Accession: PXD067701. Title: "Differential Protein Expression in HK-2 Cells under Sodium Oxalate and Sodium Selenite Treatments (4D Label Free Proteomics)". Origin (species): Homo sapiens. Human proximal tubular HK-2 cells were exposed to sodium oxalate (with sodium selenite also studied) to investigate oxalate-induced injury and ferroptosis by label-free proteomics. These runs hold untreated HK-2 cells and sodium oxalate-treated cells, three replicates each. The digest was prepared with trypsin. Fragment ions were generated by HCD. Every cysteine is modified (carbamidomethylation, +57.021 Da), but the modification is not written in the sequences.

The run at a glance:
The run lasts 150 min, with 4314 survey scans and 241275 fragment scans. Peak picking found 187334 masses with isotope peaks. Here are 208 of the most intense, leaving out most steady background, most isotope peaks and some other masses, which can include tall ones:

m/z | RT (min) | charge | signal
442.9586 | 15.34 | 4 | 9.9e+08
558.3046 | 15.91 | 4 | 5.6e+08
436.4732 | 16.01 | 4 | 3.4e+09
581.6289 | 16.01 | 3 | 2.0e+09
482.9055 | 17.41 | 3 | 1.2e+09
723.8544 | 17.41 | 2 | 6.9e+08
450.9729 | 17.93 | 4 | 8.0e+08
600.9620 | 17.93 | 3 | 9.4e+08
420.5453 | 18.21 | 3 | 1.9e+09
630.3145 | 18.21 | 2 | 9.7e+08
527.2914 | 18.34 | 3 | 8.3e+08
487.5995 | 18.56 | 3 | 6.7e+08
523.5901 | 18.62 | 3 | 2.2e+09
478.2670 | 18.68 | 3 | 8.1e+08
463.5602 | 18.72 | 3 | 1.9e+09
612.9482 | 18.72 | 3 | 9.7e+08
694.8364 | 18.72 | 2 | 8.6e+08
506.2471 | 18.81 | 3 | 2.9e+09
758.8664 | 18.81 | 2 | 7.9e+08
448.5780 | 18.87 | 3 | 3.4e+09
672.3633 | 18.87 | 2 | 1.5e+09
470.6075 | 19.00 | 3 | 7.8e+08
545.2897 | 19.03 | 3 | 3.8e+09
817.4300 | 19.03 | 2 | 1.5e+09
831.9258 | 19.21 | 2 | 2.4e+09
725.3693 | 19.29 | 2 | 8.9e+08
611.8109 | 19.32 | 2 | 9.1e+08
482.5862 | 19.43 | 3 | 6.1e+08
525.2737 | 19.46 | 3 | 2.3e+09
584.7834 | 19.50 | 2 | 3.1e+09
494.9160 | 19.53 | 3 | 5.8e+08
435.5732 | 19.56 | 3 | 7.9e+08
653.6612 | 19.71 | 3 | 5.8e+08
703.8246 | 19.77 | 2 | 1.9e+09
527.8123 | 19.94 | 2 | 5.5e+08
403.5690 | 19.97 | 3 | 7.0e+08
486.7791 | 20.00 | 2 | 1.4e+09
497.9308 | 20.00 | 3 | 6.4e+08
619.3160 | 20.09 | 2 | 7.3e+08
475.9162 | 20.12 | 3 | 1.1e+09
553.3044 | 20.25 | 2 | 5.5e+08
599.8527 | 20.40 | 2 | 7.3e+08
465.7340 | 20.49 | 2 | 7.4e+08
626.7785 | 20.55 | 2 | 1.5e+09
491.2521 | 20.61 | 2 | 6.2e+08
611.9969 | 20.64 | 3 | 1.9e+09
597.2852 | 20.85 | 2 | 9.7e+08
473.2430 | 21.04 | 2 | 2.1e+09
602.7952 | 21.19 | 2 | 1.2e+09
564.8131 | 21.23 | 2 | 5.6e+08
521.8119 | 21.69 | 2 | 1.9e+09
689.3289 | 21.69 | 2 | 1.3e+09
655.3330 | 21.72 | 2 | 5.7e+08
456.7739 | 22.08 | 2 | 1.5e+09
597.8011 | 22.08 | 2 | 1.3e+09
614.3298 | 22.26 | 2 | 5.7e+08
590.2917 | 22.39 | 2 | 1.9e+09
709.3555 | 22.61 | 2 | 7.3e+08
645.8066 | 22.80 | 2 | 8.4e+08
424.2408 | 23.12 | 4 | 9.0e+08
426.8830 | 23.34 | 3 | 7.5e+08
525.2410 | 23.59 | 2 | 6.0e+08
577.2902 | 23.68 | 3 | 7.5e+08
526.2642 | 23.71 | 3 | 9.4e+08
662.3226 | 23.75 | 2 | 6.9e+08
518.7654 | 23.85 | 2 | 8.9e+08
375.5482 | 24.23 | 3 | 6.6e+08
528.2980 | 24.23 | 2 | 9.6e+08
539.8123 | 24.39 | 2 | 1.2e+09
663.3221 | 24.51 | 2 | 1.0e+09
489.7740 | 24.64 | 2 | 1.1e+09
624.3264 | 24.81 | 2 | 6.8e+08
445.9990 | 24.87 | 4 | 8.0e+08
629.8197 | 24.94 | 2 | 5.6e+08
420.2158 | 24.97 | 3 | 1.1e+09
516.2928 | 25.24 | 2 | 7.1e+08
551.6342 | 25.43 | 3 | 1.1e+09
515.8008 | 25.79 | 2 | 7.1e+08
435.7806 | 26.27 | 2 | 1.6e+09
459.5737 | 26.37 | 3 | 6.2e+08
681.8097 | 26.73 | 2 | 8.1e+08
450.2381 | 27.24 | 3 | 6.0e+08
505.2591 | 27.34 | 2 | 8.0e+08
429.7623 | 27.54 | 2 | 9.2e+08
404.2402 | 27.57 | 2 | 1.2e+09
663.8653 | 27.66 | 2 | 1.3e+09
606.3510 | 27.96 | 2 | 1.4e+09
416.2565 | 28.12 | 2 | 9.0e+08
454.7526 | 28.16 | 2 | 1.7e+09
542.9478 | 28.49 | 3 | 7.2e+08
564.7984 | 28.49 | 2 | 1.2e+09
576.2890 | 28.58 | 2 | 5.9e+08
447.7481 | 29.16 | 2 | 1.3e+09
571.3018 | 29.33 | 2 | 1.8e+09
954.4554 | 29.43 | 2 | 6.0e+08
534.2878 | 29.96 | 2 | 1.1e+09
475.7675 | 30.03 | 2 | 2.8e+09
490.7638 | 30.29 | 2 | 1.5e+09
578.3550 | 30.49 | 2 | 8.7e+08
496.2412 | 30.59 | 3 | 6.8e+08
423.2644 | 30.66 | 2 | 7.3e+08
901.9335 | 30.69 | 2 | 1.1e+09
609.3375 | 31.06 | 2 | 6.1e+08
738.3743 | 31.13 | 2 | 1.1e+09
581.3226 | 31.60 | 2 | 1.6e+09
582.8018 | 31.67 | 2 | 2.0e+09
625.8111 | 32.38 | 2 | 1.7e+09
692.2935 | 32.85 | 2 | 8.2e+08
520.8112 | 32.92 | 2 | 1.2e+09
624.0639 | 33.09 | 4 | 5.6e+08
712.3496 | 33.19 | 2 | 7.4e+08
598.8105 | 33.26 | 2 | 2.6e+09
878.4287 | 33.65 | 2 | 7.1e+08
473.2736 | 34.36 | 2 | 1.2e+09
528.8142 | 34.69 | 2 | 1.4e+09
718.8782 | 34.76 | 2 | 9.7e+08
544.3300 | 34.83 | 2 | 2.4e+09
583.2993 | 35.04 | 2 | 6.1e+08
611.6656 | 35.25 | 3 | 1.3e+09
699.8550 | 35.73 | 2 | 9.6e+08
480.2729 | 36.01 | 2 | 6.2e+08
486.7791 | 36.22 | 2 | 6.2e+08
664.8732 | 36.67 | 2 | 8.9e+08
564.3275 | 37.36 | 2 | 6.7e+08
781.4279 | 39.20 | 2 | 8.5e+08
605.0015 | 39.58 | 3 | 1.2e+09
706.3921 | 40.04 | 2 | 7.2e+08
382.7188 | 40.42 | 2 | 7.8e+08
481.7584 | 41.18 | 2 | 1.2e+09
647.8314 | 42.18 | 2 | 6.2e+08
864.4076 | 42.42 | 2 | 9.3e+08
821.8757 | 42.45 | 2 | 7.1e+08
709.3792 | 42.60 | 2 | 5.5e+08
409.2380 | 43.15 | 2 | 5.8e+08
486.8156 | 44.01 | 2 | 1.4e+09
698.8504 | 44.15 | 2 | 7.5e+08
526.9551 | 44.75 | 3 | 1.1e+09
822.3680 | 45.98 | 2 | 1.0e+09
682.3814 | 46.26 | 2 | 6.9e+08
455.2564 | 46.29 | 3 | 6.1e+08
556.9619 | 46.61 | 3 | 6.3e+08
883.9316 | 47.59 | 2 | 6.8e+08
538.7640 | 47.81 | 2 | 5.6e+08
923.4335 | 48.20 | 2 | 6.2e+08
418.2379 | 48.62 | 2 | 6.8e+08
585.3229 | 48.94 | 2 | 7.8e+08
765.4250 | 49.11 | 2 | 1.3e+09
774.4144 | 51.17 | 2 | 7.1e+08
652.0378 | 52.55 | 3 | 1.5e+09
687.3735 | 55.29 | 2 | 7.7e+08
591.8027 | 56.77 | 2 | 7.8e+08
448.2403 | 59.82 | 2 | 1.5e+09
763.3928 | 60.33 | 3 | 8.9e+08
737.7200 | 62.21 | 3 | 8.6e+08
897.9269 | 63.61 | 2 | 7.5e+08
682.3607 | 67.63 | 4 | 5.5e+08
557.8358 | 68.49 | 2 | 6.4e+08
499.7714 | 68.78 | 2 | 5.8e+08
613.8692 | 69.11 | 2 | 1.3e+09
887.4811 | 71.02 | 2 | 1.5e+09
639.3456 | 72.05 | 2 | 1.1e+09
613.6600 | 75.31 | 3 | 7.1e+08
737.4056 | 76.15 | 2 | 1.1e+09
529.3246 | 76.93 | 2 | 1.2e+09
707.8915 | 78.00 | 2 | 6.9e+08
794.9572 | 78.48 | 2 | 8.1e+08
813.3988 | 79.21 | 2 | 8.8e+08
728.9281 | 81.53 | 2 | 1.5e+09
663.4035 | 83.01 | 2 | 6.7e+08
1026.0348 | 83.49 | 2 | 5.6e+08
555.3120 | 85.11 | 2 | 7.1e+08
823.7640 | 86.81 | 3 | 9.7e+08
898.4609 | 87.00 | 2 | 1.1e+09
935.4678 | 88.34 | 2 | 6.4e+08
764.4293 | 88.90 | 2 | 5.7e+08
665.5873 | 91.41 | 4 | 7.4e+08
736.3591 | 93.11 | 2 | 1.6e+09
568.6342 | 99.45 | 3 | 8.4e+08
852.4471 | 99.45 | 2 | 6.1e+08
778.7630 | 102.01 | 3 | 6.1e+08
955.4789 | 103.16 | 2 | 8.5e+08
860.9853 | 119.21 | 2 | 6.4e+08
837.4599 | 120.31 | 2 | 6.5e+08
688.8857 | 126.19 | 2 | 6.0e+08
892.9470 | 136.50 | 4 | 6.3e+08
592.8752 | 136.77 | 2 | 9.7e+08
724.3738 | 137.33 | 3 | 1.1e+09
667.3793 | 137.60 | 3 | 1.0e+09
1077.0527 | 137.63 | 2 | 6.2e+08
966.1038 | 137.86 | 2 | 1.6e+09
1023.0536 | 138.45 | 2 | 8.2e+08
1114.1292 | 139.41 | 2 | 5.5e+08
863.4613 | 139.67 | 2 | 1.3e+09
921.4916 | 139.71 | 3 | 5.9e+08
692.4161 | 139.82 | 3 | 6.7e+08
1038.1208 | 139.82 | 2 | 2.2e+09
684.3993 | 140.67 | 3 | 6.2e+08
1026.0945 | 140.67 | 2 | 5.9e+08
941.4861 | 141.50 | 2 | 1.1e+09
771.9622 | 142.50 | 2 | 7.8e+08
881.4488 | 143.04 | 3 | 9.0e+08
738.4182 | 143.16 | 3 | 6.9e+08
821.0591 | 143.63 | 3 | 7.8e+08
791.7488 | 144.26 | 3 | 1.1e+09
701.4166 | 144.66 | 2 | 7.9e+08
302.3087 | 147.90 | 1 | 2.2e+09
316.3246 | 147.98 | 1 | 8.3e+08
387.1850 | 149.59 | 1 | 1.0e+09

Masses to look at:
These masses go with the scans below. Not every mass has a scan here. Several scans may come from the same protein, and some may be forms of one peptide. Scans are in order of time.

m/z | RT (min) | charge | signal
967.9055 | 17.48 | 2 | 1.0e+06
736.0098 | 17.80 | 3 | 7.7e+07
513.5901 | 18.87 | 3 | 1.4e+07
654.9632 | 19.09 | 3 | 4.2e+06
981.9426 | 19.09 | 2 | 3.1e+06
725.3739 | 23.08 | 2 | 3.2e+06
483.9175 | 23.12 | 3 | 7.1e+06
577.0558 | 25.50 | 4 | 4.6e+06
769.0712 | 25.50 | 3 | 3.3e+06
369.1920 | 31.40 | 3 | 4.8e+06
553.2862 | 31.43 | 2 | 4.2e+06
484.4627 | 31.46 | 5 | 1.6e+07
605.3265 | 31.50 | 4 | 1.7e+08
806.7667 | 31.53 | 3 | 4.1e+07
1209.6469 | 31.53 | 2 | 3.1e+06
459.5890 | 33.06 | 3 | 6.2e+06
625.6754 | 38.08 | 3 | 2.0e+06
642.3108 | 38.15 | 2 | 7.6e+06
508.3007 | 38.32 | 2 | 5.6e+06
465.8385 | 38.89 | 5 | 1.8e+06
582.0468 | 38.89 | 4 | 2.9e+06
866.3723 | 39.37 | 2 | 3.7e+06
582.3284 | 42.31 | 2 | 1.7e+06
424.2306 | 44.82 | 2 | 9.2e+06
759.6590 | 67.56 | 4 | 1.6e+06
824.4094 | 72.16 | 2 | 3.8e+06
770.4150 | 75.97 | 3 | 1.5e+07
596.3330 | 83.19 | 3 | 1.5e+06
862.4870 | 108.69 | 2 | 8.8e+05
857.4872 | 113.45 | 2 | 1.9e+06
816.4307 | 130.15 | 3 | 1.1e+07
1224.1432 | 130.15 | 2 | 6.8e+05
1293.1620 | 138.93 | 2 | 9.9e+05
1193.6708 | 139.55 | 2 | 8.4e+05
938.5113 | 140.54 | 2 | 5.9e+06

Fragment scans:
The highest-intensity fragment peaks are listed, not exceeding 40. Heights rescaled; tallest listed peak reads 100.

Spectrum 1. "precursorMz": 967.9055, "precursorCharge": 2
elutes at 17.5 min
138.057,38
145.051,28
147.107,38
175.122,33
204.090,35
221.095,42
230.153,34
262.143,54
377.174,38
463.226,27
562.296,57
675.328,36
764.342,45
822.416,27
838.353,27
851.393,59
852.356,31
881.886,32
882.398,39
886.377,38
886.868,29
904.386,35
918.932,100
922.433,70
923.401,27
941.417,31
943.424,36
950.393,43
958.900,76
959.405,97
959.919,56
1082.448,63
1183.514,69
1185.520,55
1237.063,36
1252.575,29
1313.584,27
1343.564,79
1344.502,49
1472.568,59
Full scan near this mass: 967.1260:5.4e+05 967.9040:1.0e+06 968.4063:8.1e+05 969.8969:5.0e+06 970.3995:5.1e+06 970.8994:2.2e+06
Peaks accounted for:
  262.143 y2
  377.174 y3
  562.296 y5
  764.342 y7
  851.393 y8
  922.433 y9
  1082.448 y10
  1183.514 y11
  1343.564 y12
  1472.568 y13
  886.377 y16 2+
  221.095 b2
  463.226 b4
  904.386 y9-H2O
  958.900 parent-H2O 2+
  959.405 parent-NH3 2+
Proposed peptide: YGLEECTCASSDGKDDK (fairly high)

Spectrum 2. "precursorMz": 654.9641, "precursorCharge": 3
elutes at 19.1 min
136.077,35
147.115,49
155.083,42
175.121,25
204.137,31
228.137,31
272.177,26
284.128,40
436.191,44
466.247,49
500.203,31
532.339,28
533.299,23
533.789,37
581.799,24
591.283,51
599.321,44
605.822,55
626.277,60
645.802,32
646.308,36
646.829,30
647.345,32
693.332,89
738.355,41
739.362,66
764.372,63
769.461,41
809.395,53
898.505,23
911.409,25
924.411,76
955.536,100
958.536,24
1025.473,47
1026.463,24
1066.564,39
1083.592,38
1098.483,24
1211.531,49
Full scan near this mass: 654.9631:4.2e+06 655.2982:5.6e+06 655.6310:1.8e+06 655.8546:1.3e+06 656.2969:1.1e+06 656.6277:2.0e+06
Peaks accounted for:
  147.115 y1
  436.191 y3
  693.332 y6
  764.372 y7
  924.411 y8
  466.247 b4
  626.277 b5
  739.362 b6
  911.409 b8
Proposed peptide: HTQVCIN[+0.9840]GQCAGSICEK (fairly high)

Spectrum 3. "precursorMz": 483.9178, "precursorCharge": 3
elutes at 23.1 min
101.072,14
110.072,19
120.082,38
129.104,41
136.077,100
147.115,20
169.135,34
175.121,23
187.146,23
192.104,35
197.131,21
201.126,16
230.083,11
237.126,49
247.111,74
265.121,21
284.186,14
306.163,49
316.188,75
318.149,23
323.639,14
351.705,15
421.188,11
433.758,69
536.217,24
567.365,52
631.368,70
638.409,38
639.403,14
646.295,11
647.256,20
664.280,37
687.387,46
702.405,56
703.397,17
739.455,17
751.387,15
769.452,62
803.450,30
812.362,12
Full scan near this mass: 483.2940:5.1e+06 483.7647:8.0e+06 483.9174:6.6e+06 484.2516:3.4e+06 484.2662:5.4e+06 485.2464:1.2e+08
Peaks accounted for:
  175.121 y1
  306.163 y2
  421.188 y3
  536.217 y4
  664.280 y5
  687.387 b7
  647.256 y5-NH3
  323.639 y5-H2O 2+
  101.072 immonium Q
  120.082 immonium F
Proposed peptide: KPTVFGGVQDDMR (high)

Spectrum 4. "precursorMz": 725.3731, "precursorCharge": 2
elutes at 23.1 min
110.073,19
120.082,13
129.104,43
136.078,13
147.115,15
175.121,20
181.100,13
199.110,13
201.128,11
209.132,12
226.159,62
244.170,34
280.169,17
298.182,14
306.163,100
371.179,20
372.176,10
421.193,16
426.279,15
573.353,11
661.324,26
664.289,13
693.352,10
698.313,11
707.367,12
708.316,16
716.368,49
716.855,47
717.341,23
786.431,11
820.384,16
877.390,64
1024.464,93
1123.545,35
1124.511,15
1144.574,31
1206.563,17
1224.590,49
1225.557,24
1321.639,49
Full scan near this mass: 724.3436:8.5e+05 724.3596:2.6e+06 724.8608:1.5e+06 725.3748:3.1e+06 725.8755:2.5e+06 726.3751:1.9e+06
The same neutral mass as scan 3, at another charge and at about the same time. The peaks in common include scan 3's y1, y2, y3 and y5.
Peaks accounted for:
  175.121 y1
  306.163 y2
  421.193 y3
  664.289 y5
  820.384 y7
  877.390 y8
  1024.464 y9
  1123.545 y10
  1224.590 y11
  1321.639 y12
  661.324 y12 2+
  226.159 b2
  426.279 b4
  573.353 b5
  1144.574 b11
  1206.563 y11-H2O
  209.132 b2-NH3
  716.368 parent-H2O 2+
  716.855 parent-NH3 2+
  181.100 internal PT-H2O
  199.110 internal PT
  201.128 internal TV
  280.169 internal PTV-H2O
  298.182 internal PTV
  120.082 immonium F
Proposed peptide: KPTVFGGVQDDMR (high)

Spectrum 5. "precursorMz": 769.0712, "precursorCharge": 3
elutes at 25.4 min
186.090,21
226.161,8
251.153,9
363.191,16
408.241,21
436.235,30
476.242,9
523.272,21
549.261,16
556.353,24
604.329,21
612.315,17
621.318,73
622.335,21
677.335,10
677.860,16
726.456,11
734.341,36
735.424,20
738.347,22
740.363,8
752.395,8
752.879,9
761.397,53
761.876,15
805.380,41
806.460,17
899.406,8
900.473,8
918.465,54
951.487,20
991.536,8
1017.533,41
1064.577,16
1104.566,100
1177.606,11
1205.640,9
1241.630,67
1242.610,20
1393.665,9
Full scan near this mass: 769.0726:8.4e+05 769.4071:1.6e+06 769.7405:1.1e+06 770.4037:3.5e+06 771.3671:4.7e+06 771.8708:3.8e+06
Peaks accounted for:
  1241.630 y10
  621.318 y10 2+
  677.860 y11 2+
  226.161 b2
  951.487 b8
  476.242 b8 2+
  1064.577 b9
  612.315 y10-H2O 2+
Proposed peptide: KPHLMSQELPEDWDKQPVK (low)

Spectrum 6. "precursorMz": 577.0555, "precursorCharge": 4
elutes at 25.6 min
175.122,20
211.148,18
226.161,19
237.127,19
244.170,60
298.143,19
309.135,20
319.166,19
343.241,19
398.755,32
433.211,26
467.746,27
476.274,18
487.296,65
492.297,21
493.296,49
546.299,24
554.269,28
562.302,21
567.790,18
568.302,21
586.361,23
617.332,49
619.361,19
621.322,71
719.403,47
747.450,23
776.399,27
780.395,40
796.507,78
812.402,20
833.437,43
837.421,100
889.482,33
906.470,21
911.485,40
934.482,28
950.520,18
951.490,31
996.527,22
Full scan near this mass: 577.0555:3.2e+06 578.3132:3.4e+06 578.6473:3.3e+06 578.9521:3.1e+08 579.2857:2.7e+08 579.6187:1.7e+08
Peaks accounted for: no assignments
Proposed peptide: unassigned

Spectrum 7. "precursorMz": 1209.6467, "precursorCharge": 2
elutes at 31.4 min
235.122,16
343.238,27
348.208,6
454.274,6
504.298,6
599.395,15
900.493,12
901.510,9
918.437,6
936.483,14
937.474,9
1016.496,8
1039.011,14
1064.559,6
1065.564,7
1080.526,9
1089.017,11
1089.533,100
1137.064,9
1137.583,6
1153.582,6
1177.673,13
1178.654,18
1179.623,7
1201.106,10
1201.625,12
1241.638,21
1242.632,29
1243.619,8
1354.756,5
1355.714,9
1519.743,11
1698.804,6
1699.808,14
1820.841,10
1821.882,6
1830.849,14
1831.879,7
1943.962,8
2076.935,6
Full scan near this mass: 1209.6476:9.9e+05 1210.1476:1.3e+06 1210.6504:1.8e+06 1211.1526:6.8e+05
Peaks accounted for:
  343.238 y3
  599.395 y5
  900.493 y7
  1241.638 y10
  1698.804 y14
  1089.017 y18 2+
  1064.559 b9
  454.274 y4-NH3
  1080.526 y18-NH3 2+
  1201.106 parent-NH3 2+
  1065.564 b9 iso1
  1242.632 y10 iso1
Proposed peptide: IKPHLMSQELPEDWDKQPVK (fairly high)

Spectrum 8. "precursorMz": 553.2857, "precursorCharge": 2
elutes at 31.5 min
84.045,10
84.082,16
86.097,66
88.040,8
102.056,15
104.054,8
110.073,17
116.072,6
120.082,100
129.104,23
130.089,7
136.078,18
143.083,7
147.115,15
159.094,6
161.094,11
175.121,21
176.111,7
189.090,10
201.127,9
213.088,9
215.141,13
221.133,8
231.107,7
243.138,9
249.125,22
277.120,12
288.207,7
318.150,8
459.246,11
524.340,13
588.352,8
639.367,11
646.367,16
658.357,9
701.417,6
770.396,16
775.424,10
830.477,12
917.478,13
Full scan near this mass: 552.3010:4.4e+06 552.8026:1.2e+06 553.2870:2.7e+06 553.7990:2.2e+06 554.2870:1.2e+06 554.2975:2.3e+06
Peaks accounted for:
  175.121 y1
  288.207 y2
  524.340 y4
  639.367 y5
  770.396 y6
  917.478 y7
  459.246 y7 2+
  189.090 b2
  318.150 b3-H2O
  161.094 a2
  221.133 internal TF-CO
  249.125 internal TF
  86.097 immonium L/I
  88.040 immonium D
  104.054 immonium M
  110.073 immonium H
  120.082 immonium F
Proposed peptide: STFMDHVLR (high)

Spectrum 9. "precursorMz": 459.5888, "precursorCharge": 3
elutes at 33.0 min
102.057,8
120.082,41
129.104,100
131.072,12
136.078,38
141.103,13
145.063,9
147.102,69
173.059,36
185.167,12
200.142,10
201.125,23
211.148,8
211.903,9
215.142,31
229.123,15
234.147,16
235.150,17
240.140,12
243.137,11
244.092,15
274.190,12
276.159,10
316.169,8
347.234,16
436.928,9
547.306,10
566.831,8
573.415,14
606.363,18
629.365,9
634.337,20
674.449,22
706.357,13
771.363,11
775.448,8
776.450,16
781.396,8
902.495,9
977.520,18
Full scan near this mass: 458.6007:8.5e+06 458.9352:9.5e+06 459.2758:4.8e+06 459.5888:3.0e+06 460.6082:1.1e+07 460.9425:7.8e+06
Peaks accounted for:
  547.306 y4
  634.337 y5
  781.396 y6
  977.520 b9
  129.104 a2
  706.357 internal PVFSFQ
  120.082 immonium F
Proposed peptide: VGDKPVFSFQPR (medium)

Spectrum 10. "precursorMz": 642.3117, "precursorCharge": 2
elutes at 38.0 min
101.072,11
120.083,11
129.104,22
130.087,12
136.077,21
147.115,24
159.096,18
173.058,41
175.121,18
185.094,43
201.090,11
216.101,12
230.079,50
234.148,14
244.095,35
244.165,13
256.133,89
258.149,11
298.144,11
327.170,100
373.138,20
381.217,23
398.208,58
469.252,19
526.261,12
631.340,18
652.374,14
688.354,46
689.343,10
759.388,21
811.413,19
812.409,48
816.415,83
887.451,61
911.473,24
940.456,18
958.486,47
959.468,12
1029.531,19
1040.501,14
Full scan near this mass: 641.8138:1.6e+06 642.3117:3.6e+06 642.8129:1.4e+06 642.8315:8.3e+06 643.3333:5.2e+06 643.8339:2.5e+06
Peaks accounted for:
  147.115 y1
  234.148 y2
  381.217 y3
  652.374 y6
  812.409 y7
  911.473 y8
  1040.501 y9
  173.058 b2
  244.095 b3
  373.138 b4
  129.104 y1-H2O
  130.087 y1-NH3
  216.101 a3
  120.083 immonium F
Proposed peptide: DGAEVCSAIFSK (high)

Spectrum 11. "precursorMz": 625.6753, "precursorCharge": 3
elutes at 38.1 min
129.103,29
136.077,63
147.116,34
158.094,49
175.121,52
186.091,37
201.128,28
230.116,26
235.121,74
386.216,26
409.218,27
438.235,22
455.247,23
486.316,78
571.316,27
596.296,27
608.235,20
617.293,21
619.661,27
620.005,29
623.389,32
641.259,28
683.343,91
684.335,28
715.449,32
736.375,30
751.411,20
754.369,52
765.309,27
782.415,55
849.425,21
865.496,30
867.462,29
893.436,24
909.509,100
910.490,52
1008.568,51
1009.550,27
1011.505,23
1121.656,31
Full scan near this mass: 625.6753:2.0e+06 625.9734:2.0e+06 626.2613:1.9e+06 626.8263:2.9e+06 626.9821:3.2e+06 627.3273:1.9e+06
Peaks accounted for:
  175.121 y1
  486.316 y4
  751.411 y6
  909.509 y8
  455.247 y8 2+
  1008.568 y9
  1121.656 y10
  235.121 b2
  641.259 b6
  754.369 b7
  158.094 y1-NH3
  849.425 b8-H2O
  619.661 parent-H2O 3+
  620.005 parent-NH3 3+
Proposed peptide: HPSGDFILVGTQHPTLR (fairly high)

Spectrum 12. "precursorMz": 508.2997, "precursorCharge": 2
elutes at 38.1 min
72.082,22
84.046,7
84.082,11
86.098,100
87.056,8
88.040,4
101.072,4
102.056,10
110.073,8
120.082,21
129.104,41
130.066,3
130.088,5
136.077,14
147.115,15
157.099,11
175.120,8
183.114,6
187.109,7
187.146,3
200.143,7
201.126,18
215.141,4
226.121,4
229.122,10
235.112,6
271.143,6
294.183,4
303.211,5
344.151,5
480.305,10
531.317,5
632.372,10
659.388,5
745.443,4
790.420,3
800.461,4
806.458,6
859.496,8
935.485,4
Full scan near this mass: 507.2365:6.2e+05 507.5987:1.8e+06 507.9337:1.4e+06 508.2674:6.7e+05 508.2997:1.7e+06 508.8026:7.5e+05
Peaks accounted for:
  147.115 y1
  303.211 y3
  531.317 y5
  632.372 y6
  745.443 y7
  859.496 y8
  157.099 b2
  271.143 b3
  130.088 y1-NH3
  129.104 a2
  187.146 internal LT-CO
  201.126 internal LD-CO
  215.141 internal LT
  229.122 internal LD
  72.082 immonium V
  84.082 immonium K-NH3
  86.098 immonium L/I
  87.056 immonium N
  88.040 immonium D
Proposed peptide: GVNLTLDGVK (high)

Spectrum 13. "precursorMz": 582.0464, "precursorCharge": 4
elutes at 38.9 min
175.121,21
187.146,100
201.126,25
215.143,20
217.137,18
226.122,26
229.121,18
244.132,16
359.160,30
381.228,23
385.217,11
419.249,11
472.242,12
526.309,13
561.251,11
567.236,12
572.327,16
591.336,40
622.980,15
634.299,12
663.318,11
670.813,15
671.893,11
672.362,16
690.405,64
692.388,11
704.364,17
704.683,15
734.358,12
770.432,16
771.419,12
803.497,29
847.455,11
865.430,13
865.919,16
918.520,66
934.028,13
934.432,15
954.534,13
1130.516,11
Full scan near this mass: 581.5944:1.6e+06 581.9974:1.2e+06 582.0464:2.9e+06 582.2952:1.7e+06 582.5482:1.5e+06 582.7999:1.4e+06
Peaks accounted for:
  381.228 y3
  771.419 y6
  1130.516 y9
  634.299 y10 2+
  865.430 y14 2+
  622.980 y15 3+
  215.143 b2
  187.146 a2
Proposed peptide: TLPFHSVIYHEDDINYPHK (fairly high)

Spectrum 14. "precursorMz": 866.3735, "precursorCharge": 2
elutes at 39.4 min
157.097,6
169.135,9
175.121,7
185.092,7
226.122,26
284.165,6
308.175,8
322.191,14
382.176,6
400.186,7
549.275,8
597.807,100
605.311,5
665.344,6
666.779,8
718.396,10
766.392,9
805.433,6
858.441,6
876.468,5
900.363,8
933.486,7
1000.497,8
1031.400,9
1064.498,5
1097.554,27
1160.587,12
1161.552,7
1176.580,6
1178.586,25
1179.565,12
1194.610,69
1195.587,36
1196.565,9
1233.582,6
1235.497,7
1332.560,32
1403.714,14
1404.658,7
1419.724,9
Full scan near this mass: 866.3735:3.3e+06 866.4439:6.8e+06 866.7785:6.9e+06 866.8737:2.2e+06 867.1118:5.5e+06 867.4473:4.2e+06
Peaks accounted for:
  175.121 y1
  322.191 y2
  900.363 y7
  1031.400 y8
  1235.497 y10
  1332.560 y11
  666.779 y11 2+
  185.092 b2
  400.186 b4
  382.176 b4-H2O
  157.097 a2
Proposed peptide: SPTNPGFMTCSDDFR (high)

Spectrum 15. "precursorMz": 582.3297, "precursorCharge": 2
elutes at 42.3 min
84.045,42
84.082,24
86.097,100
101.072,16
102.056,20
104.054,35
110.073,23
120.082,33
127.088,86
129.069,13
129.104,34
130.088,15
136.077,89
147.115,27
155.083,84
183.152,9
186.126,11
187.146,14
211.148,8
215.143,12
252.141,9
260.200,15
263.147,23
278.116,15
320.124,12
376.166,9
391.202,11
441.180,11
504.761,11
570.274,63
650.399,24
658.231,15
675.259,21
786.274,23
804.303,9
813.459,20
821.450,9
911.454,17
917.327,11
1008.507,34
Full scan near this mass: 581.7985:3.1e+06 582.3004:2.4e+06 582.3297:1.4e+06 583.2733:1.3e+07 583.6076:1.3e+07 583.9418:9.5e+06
Peaks accounted for:
  147.115 y1
  260.200 y2
  821.450 y7
  215.143 b2
  129.104 y1-H2O
  130.088 y1-NH3
  187.146 a2
  84.045 immonium Q-NH3
  84.082 immonium K-NH3
  86.097 immonium L/I
  101.072 immonium Q
  104.054 immonium M
Proposed peptide: ITQTLMDTLK (low)

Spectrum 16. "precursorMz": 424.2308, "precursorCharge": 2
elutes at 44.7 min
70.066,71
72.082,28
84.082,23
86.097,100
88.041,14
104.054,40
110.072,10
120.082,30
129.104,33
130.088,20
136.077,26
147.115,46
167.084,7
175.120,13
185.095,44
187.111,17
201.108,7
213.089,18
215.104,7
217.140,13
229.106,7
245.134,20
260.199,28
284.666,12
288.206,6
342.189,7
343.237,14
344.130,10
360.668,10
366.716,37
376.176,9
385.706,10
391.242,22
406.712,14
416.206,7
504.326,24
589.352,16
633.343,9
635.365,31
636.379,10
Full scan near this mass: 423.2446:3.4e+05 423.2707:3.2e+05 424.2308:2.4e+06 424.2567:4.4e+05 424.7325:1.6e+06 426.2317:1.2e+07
Peaks accounted for:
  147.115 y1
  260.199 y2
  391.242 y3
  504.326 y4
  635.365 y5
  366.716 y6 2+
  213.089 b2
  344.130 b3
  129.104 y1-H2O
  130.088 y1-NH3
  88.041 a1
  185.095 a2
  217.140 internal MI-CO
  245.134 internal MI
  342.189 internal PMI
  376.176 internal MIM
  70.066 immonium P
  84.082 immonium K-NH3
  86.097 immonium L/I
  104.054 immonium M
Proposed peptide: DPMIMLK (high)

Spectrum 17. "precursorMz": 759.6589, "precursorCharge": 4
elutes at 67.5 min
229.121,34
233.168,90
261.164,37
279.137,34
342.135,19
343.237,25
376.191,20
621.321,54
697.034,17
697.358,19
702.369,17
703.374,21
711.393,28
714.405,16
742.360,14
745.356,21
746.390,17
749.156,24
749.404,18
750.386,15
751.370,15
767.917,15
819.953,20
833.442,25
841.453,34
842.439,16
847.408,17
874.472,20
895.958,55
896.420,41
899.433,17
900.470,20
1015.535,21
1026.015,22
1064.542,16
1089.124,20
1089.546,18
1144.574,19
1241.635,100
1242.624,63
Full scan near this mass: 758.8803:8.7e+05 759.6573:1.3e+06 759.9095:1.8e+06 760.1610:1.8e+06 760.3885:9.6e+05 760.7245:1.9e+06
Peaks accounted for:
  343.237 y3
  1015.535 y8
  1144.574 y9
  1241.635 y10
  621.321 y10 2+
  261.164 b2
  841.453 b14 2+
  767.917 b13-H2O 2+
  233.168 a2
  342.135 internal PED
Proposed peptide: FLEGK[+43.0058]IKPHLMSQELPEDWDKQPVK (very low) / FLEGKIK[+43.0058]PHLMSQELPEDWDKQPVK (very low)
The site of the modification is ambiguous.

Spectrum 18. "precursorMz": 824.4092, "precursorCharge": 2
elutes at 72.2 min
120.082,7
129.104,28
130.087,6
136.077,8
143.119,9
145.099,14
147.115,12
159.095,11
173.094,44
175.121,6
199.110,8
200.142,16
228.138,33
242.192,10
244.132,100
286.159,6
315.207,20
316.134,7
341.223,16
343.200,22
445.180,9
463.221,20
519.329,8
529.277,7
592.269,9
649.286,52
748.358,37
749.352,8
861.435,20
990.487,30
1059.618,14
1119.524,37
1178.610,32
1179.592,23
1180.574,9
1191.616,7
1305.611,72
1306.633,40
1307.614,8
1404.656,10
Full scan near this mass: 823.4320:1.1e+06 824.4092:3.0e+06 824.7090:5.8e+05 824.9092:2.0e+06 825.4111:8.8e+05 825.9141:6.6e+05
Peaks accounted for:
  147.115 y1
  463.221 y4
  592.269 y5
  649.286 y6
  748.358 y7
  861.435 y8
  990.487 y9
  1119.524 y10
  1305.611 y11
  1404.656 y12
  173.094 b2
  244.132 b3
  343.200 b4
  529.277 b5
  129.104 y1-H2O
  130.087 y1-NH3
  145.099 a2
  315.207 a4
  286.159 internal VW
  316.134 internal WE
  445.180 internal WEE
  159.095 immonium W
Proposed peptide: TAAVWEEIVGESNDK (high)

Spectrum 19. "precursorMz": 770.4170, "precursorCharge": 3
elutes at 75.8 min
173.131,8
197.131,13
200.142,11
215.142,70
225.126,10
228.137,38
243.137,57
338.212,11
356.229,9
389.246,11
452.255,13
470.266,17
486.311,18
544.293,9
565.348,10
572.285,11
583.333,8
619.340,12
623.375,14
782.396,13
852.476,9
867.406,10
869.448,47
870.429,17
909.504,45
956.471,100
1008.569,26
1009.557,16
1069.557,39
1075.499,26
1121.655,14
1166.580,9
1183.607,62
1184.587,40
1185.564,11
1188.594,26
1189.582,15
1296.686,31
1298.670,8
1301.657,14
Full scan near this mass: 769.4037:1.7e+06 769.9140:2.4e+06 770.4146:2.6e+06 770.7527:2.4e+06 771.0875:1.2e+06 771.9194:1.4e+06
Against scan 11, this peptide measures about 434.23 Da heavier. Shared peaks include scan 11's y4, y8, y9 and y10. Shifted by that mass: scan 11's b6 to 1075.499 (b10 here), b7 to 1188.594 (b11 here).
Peaks accounted for:
  389.246 y3
  486.311 y4
  623.375 y5
  852.476 y7
  909.504 y8
  1008.569 y9
  1121.655 y10
  572.285 b5
  1075.499 b10
  1188.594 b11
  1301.657 b12
  173.131 a2
  544.293 a5
Proposed peptide: SISFHPSGDFILVGTQHPTLR (fairly high)

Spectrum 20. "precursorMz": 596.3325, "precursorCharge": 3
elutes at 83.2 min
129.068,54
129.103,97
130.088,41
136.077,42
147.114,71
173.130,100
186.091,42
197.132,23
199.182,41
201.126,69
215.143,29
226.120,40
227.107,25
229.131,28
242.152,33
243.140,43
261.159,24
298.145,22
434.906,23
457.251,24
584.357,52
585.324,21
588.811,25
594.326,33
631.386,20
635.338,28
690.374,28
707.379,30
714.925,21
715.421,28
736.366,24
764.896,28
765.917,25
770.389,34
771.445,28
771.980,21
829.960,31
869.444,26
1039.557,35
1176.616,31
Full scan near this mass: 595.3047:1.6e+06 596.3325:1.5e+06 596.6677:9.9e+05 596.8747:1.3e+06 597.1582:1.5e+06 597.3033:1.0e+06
Peaks accounted for:
  147.114 y1
  261.159 y2
  770.389 y6
  869.444 y7
  1039.557 y9
  1176.616 y10
  588.811 y10 2+
  765.917 y13 2+
  829.960 y15 2+
  129.068 b2
  186.091 b3
  690.374 b14 2+
  129.103 y1-H2O
  130.088 y1-NH3
  594.326 b7-NH3
  242.152 internal GAL
Proposed peptide: GAGALLQHGLVNFTFNK (high)

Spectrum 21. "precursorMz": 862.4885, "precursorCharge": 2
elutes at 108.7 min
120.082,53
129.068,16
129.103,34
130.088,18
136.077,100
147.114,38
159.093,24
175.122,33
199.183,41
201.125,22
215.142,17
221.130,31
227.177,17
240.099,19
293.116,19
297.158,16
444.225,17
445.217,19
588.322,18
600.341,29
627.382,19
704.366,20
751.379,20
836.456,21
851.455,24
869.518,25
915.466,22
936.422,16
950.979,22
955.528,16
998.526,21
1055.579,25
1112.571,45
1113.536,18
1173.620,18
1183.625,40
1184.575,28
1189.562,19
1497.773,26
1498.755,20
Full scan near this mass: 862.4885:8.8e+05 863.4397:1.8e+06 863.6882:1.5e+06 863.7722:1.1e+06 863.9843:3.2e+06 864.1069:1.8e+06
Peaks accounted for:
  147.114 y1
  851.455 y8
  998.526 y9
  1112.571 y10
  1183.625 y11
  1497.773 y15
  227.177 b2
  129.103 y1-H2O
  130.088 y1-NH3
  199.183 a2
  120.082 immonium F
Proposed peptide: IIGGSIANFTNVAATFK (fairly high)

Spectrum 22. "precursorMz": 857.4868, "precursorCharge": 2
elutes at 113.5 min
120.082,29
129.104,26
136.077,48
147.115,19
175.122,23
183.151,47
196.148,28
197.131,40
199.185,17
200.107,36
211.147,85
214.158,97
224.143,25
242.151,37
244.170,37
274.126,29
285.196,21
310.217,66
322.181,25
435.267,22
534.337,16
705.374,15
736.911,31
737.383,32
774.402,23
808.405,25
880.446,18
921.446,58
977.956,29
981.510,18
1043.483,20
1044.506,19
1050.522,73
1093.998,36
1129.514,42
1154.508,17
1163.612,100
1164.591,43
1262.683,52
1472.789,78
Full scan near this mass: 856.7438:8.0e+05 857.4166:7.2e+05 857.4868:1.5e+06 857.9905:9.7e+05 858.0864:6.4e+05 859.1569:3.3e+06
Peaks accounted for:
  147.115 y1
  244.170 y2
  774.402 y7
  1050.522 y9
  1163.612 y10
  1262.683 y11
  1472.789 y13
  736.911 y13 2+
  242.151 b2
  129.104 y1-H2O
  224.143 b2-H2O
  322.181 b3-NH3
  435.267 b4-NH3
  534.337 b5-NH3
  214.158 a2
  183.151 internal LP-CO
  211.147 internal LP
  310.217 internal PLV
  120.082 immonium F
Proposed peptide: QLPLVIEFTEQTAPK (high)

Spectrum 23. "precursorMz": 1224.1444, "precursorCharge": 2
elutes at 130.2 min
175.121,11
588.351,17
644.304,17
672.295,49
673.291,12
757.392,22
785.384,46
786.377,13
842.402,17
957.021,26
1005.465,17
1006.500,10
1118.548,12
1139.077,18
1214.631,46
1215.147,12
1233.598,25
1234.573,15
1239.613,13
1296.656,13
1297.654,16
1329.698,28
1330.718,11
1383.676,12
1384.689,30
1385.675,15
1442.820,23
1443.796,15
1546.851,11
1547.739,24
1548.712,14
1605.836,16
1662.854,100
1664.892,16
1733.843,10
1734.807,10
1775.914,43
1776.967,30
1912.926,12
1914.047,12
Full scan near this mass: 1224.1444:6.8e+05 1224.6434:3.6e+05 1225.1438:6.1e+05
Peaks accounted for:
  175.121 y1
  588.351 y6
  1329.698 y13
  1605.836 y15
  1662.854 y16
  957.021 y18 2+
  1139.077 y21 2+
  672.295 b6
  785.384 b7
  842.402 b8
  1005.465 b9
  1118.548 b10
  644.304 a6
Proposed peptide: AVCGFHLGYLDGEVELVSGVVAR (fairly high)

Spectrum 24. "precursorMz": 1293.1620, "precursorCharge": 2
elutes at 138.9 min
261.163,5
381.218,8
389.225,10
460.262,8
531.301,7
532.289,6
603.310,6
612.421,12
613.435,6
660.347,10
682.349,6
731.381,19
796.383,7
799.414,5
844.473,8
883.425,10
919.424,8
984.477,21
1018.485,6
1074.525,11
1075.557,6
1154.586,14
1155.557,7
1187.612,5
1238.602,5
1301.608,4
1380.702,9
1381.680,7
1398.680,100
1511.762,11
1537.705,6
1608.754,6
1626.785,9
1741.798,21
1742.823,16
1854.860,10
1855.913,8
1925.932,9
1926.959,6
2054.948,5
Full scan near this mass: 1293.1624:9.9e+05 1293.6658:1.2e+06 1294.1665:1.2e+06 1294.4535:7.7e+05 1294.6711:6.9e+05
Peaks accounted for:
  381.218 y3
  682.349 y6
  796.383 y7
  883.425 y8
  984.477 y9
  1154.586 y11
  261.163 b2
  389.225 b3
  460.262 b4
  531.301 b5
  660.347 b6
  731.381 b7
  844.473 b8
  1074.525 b10
  1187.612 b11
  1380.702 y13-H2O
  1381.680 y13-NH3
Proposed peptide: FLQAAEAIDDIPFGITSNSDVFSK (high)

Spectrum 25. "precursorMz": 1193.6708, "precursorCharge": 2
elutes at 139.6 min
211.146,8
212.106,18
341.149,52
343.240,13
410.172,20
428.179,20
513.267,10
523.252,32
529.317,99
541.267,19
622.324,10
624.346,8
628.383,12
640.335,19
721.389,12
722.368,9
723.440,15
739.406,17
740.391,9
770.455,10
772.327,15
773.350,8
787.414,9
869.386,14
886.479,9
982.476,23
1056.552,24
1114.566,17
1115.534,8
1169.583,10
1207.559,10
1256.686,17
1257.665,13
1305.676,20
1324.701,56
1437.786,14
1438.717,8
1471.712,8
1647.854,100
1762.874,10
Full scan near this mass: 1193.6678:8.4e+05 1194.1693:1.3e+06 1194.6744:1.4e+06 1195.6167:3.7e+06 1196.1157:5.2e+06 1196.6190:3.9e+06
Peaks accounted for:
  343.240 y3
  1114.566 y10
  1324.701 y12
  1437.786 y13
  739.406 b7
  721.389 b7-H2O
  722.368 b7-NH3
Proposed peptide: VVPNESIPIIPIPDDMEAIPVK (low)

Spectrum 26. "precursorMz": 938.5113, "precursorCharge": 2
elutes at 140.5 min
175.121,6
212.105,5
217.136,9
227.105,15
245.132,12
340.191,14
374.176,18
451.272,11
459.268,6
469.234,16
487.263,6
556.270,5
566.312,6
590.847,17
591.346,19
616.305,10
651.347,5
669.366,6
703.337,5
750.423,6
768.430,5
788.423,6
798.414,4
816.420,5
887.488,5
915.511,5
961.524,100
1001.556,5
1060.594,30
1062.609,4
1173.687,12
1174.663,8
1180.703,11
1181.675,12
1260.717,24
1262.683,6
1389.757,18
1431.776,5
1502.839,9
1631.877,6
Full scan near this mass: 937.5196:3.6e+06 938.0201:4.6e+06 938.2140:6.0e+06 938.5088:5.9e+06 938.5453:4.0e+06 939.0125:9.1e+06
Peaks accounted for:
  175.121 y1
  451.272 y3
  750.423 y6
  961.524 y8
  1060.594 y9
  1173.687 y10
  1260.717 y11
  1389.757 y12
  1502.839 y13
  1631.877 y14
  245.132 b2
  374.176 b3
  487.263 b4
  616.305 b5
  703.337 b6
  816.420 b7
  798.414 b7-H2O
  217.136 a2
  459.268 a4
  788.423 a7
  212.105 internal PN
  227.105 internal PE
  340.191 internal PEL
  469.234 internal PELE
  556.270 internal PELES
Proposed peptide: FPELESLVPNALDYIR (high)

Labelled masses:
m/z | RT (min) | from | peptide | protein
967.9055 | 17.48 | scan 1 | YGLEECTCASSDGKDDK | ADAM10
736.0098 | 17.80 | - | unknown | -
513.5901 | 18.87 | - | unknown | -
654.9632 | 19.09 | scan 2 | HTQVCIN[+0.9840]GQCAGSICEK | ADAM10
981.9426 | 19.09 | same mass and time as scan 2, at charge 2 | HTQVCIN[+0.9840]GQCAGSICEK | ADAM10
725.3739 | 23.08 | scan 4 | KPTVFGGVQDDMR | ALDH1B1
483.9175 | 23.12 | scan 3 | KPTVFGGVQDDMR | ALDH1B1
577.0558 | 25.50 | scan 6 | unknown | -
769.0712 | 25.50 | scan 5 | KPHLMSQELPEDWDKQPVK (uncertain) | P4HB, if the peptide is right
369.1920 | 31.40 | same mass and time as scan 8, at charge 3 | STFMDHVLR | ACLY
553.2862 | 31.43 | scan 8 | STFMDHVLR | ACLY
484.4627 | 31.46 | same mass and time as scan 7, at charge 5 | IKPHLMSQELPEDWDKQPVK | P4HB
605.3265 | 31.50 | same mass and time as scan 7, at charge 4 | IKPHLMSQELPEDWDKQPVK | P4HB
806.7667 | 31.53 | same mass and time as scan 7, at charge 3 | IKPHLMSQELPEDWDKQPVK | P4HB
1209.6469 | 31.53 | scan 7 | IKPHLMSQELPEDWDKQPVK | P4HB
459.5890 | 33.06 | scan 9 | VGDKPVFSFQPR (uncertain) | SARS2, if the peptide is right
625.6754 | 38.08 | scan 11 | HPSGDFILVGTQHPTLR | CSTF1
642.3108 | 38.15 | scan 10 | DGAEVCSAIFSK | CSTF1
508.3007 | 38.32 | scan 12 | GVNLTLDGVK | ACLY
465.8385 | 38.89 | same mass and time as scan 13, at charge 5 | TLPFHSVIYHEDDINYPHK | ADAM10
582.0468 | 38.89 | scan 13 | TLPFHSVIYHEDDINYPHK | ADAM10
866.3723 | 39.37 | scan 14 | SPTNPGFMTCSDDFR | CSTF1
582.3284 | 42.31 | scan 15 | ITQTLMDTLK (uncertain) | RAB3GAP2, if the peptide is right
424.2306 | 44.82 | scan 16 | DPMIMLK | SMU1
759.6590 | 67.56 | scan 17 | FLEGK[+43.0058]IKPHLMSQELPEDWDKQPVK (only a guess) | P4HB, if the peptide is right
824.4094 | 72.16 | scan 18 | TAAVWEEIVGESNDK | SEH1L
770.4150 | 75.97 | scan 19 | SISFHPSGDFILVGTQHPTLR | CSTF1
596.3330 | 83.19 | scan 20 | GAGALLQHGLVNFTFNK | SARS2
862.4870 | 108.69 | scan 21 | IIGGSIANFTNVAATFK | ACLY
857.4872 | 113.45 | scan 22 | QLPLVIEFTEQTAPK | P4HB
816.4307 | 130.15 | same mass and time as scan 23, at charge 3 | AVCGFHLGYLDGEVELVSGVVAR | VAT1
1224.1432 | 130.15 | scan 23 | AVCGFHLGYLDGEVELVSGVVAR | VAT1
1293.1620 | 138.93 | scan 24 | FLQAAEAIDDIPFGITSNSDVFSK | P4HB
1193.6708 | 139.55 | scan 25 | VVPNESIPIIPIPDDMEAIPVK (uncertain) | PTPRG, if the peptide is right
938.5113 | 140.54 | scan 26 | FPELESLVPNALDYIR | PRPF31

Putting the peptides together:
- Scans 1, 2 and 13: 3 peptides of Disintegrin and metalloproteinase domain-containing protein 10 (ADAM10, O14672). These scans cover residues 148-166 and 558-591 of its 748 residues.
- Scans 7, 22 and 24: 3 peptides of Protein disulfide-isomerase (P4HB, P07237). These scans cover residues 172-195, 233-247 and 351-370 of its 508 residues. Scans 5 and 17 may belong here too.
- Scans 8, 12 and 21: 3 peptides of ATP-citrate synthase (ACLY, P53396). These scans cover residues 73-82, 339-355 and 695-703 of its 1101 residues.
- Scans 10, 11, 14 and 19: 4 peptides of Cleavage stimulation factor subunit 1 (CSTF1, Q05048). These scans cover residues 222-242, 305-316 and 406-420 of its 431 residues.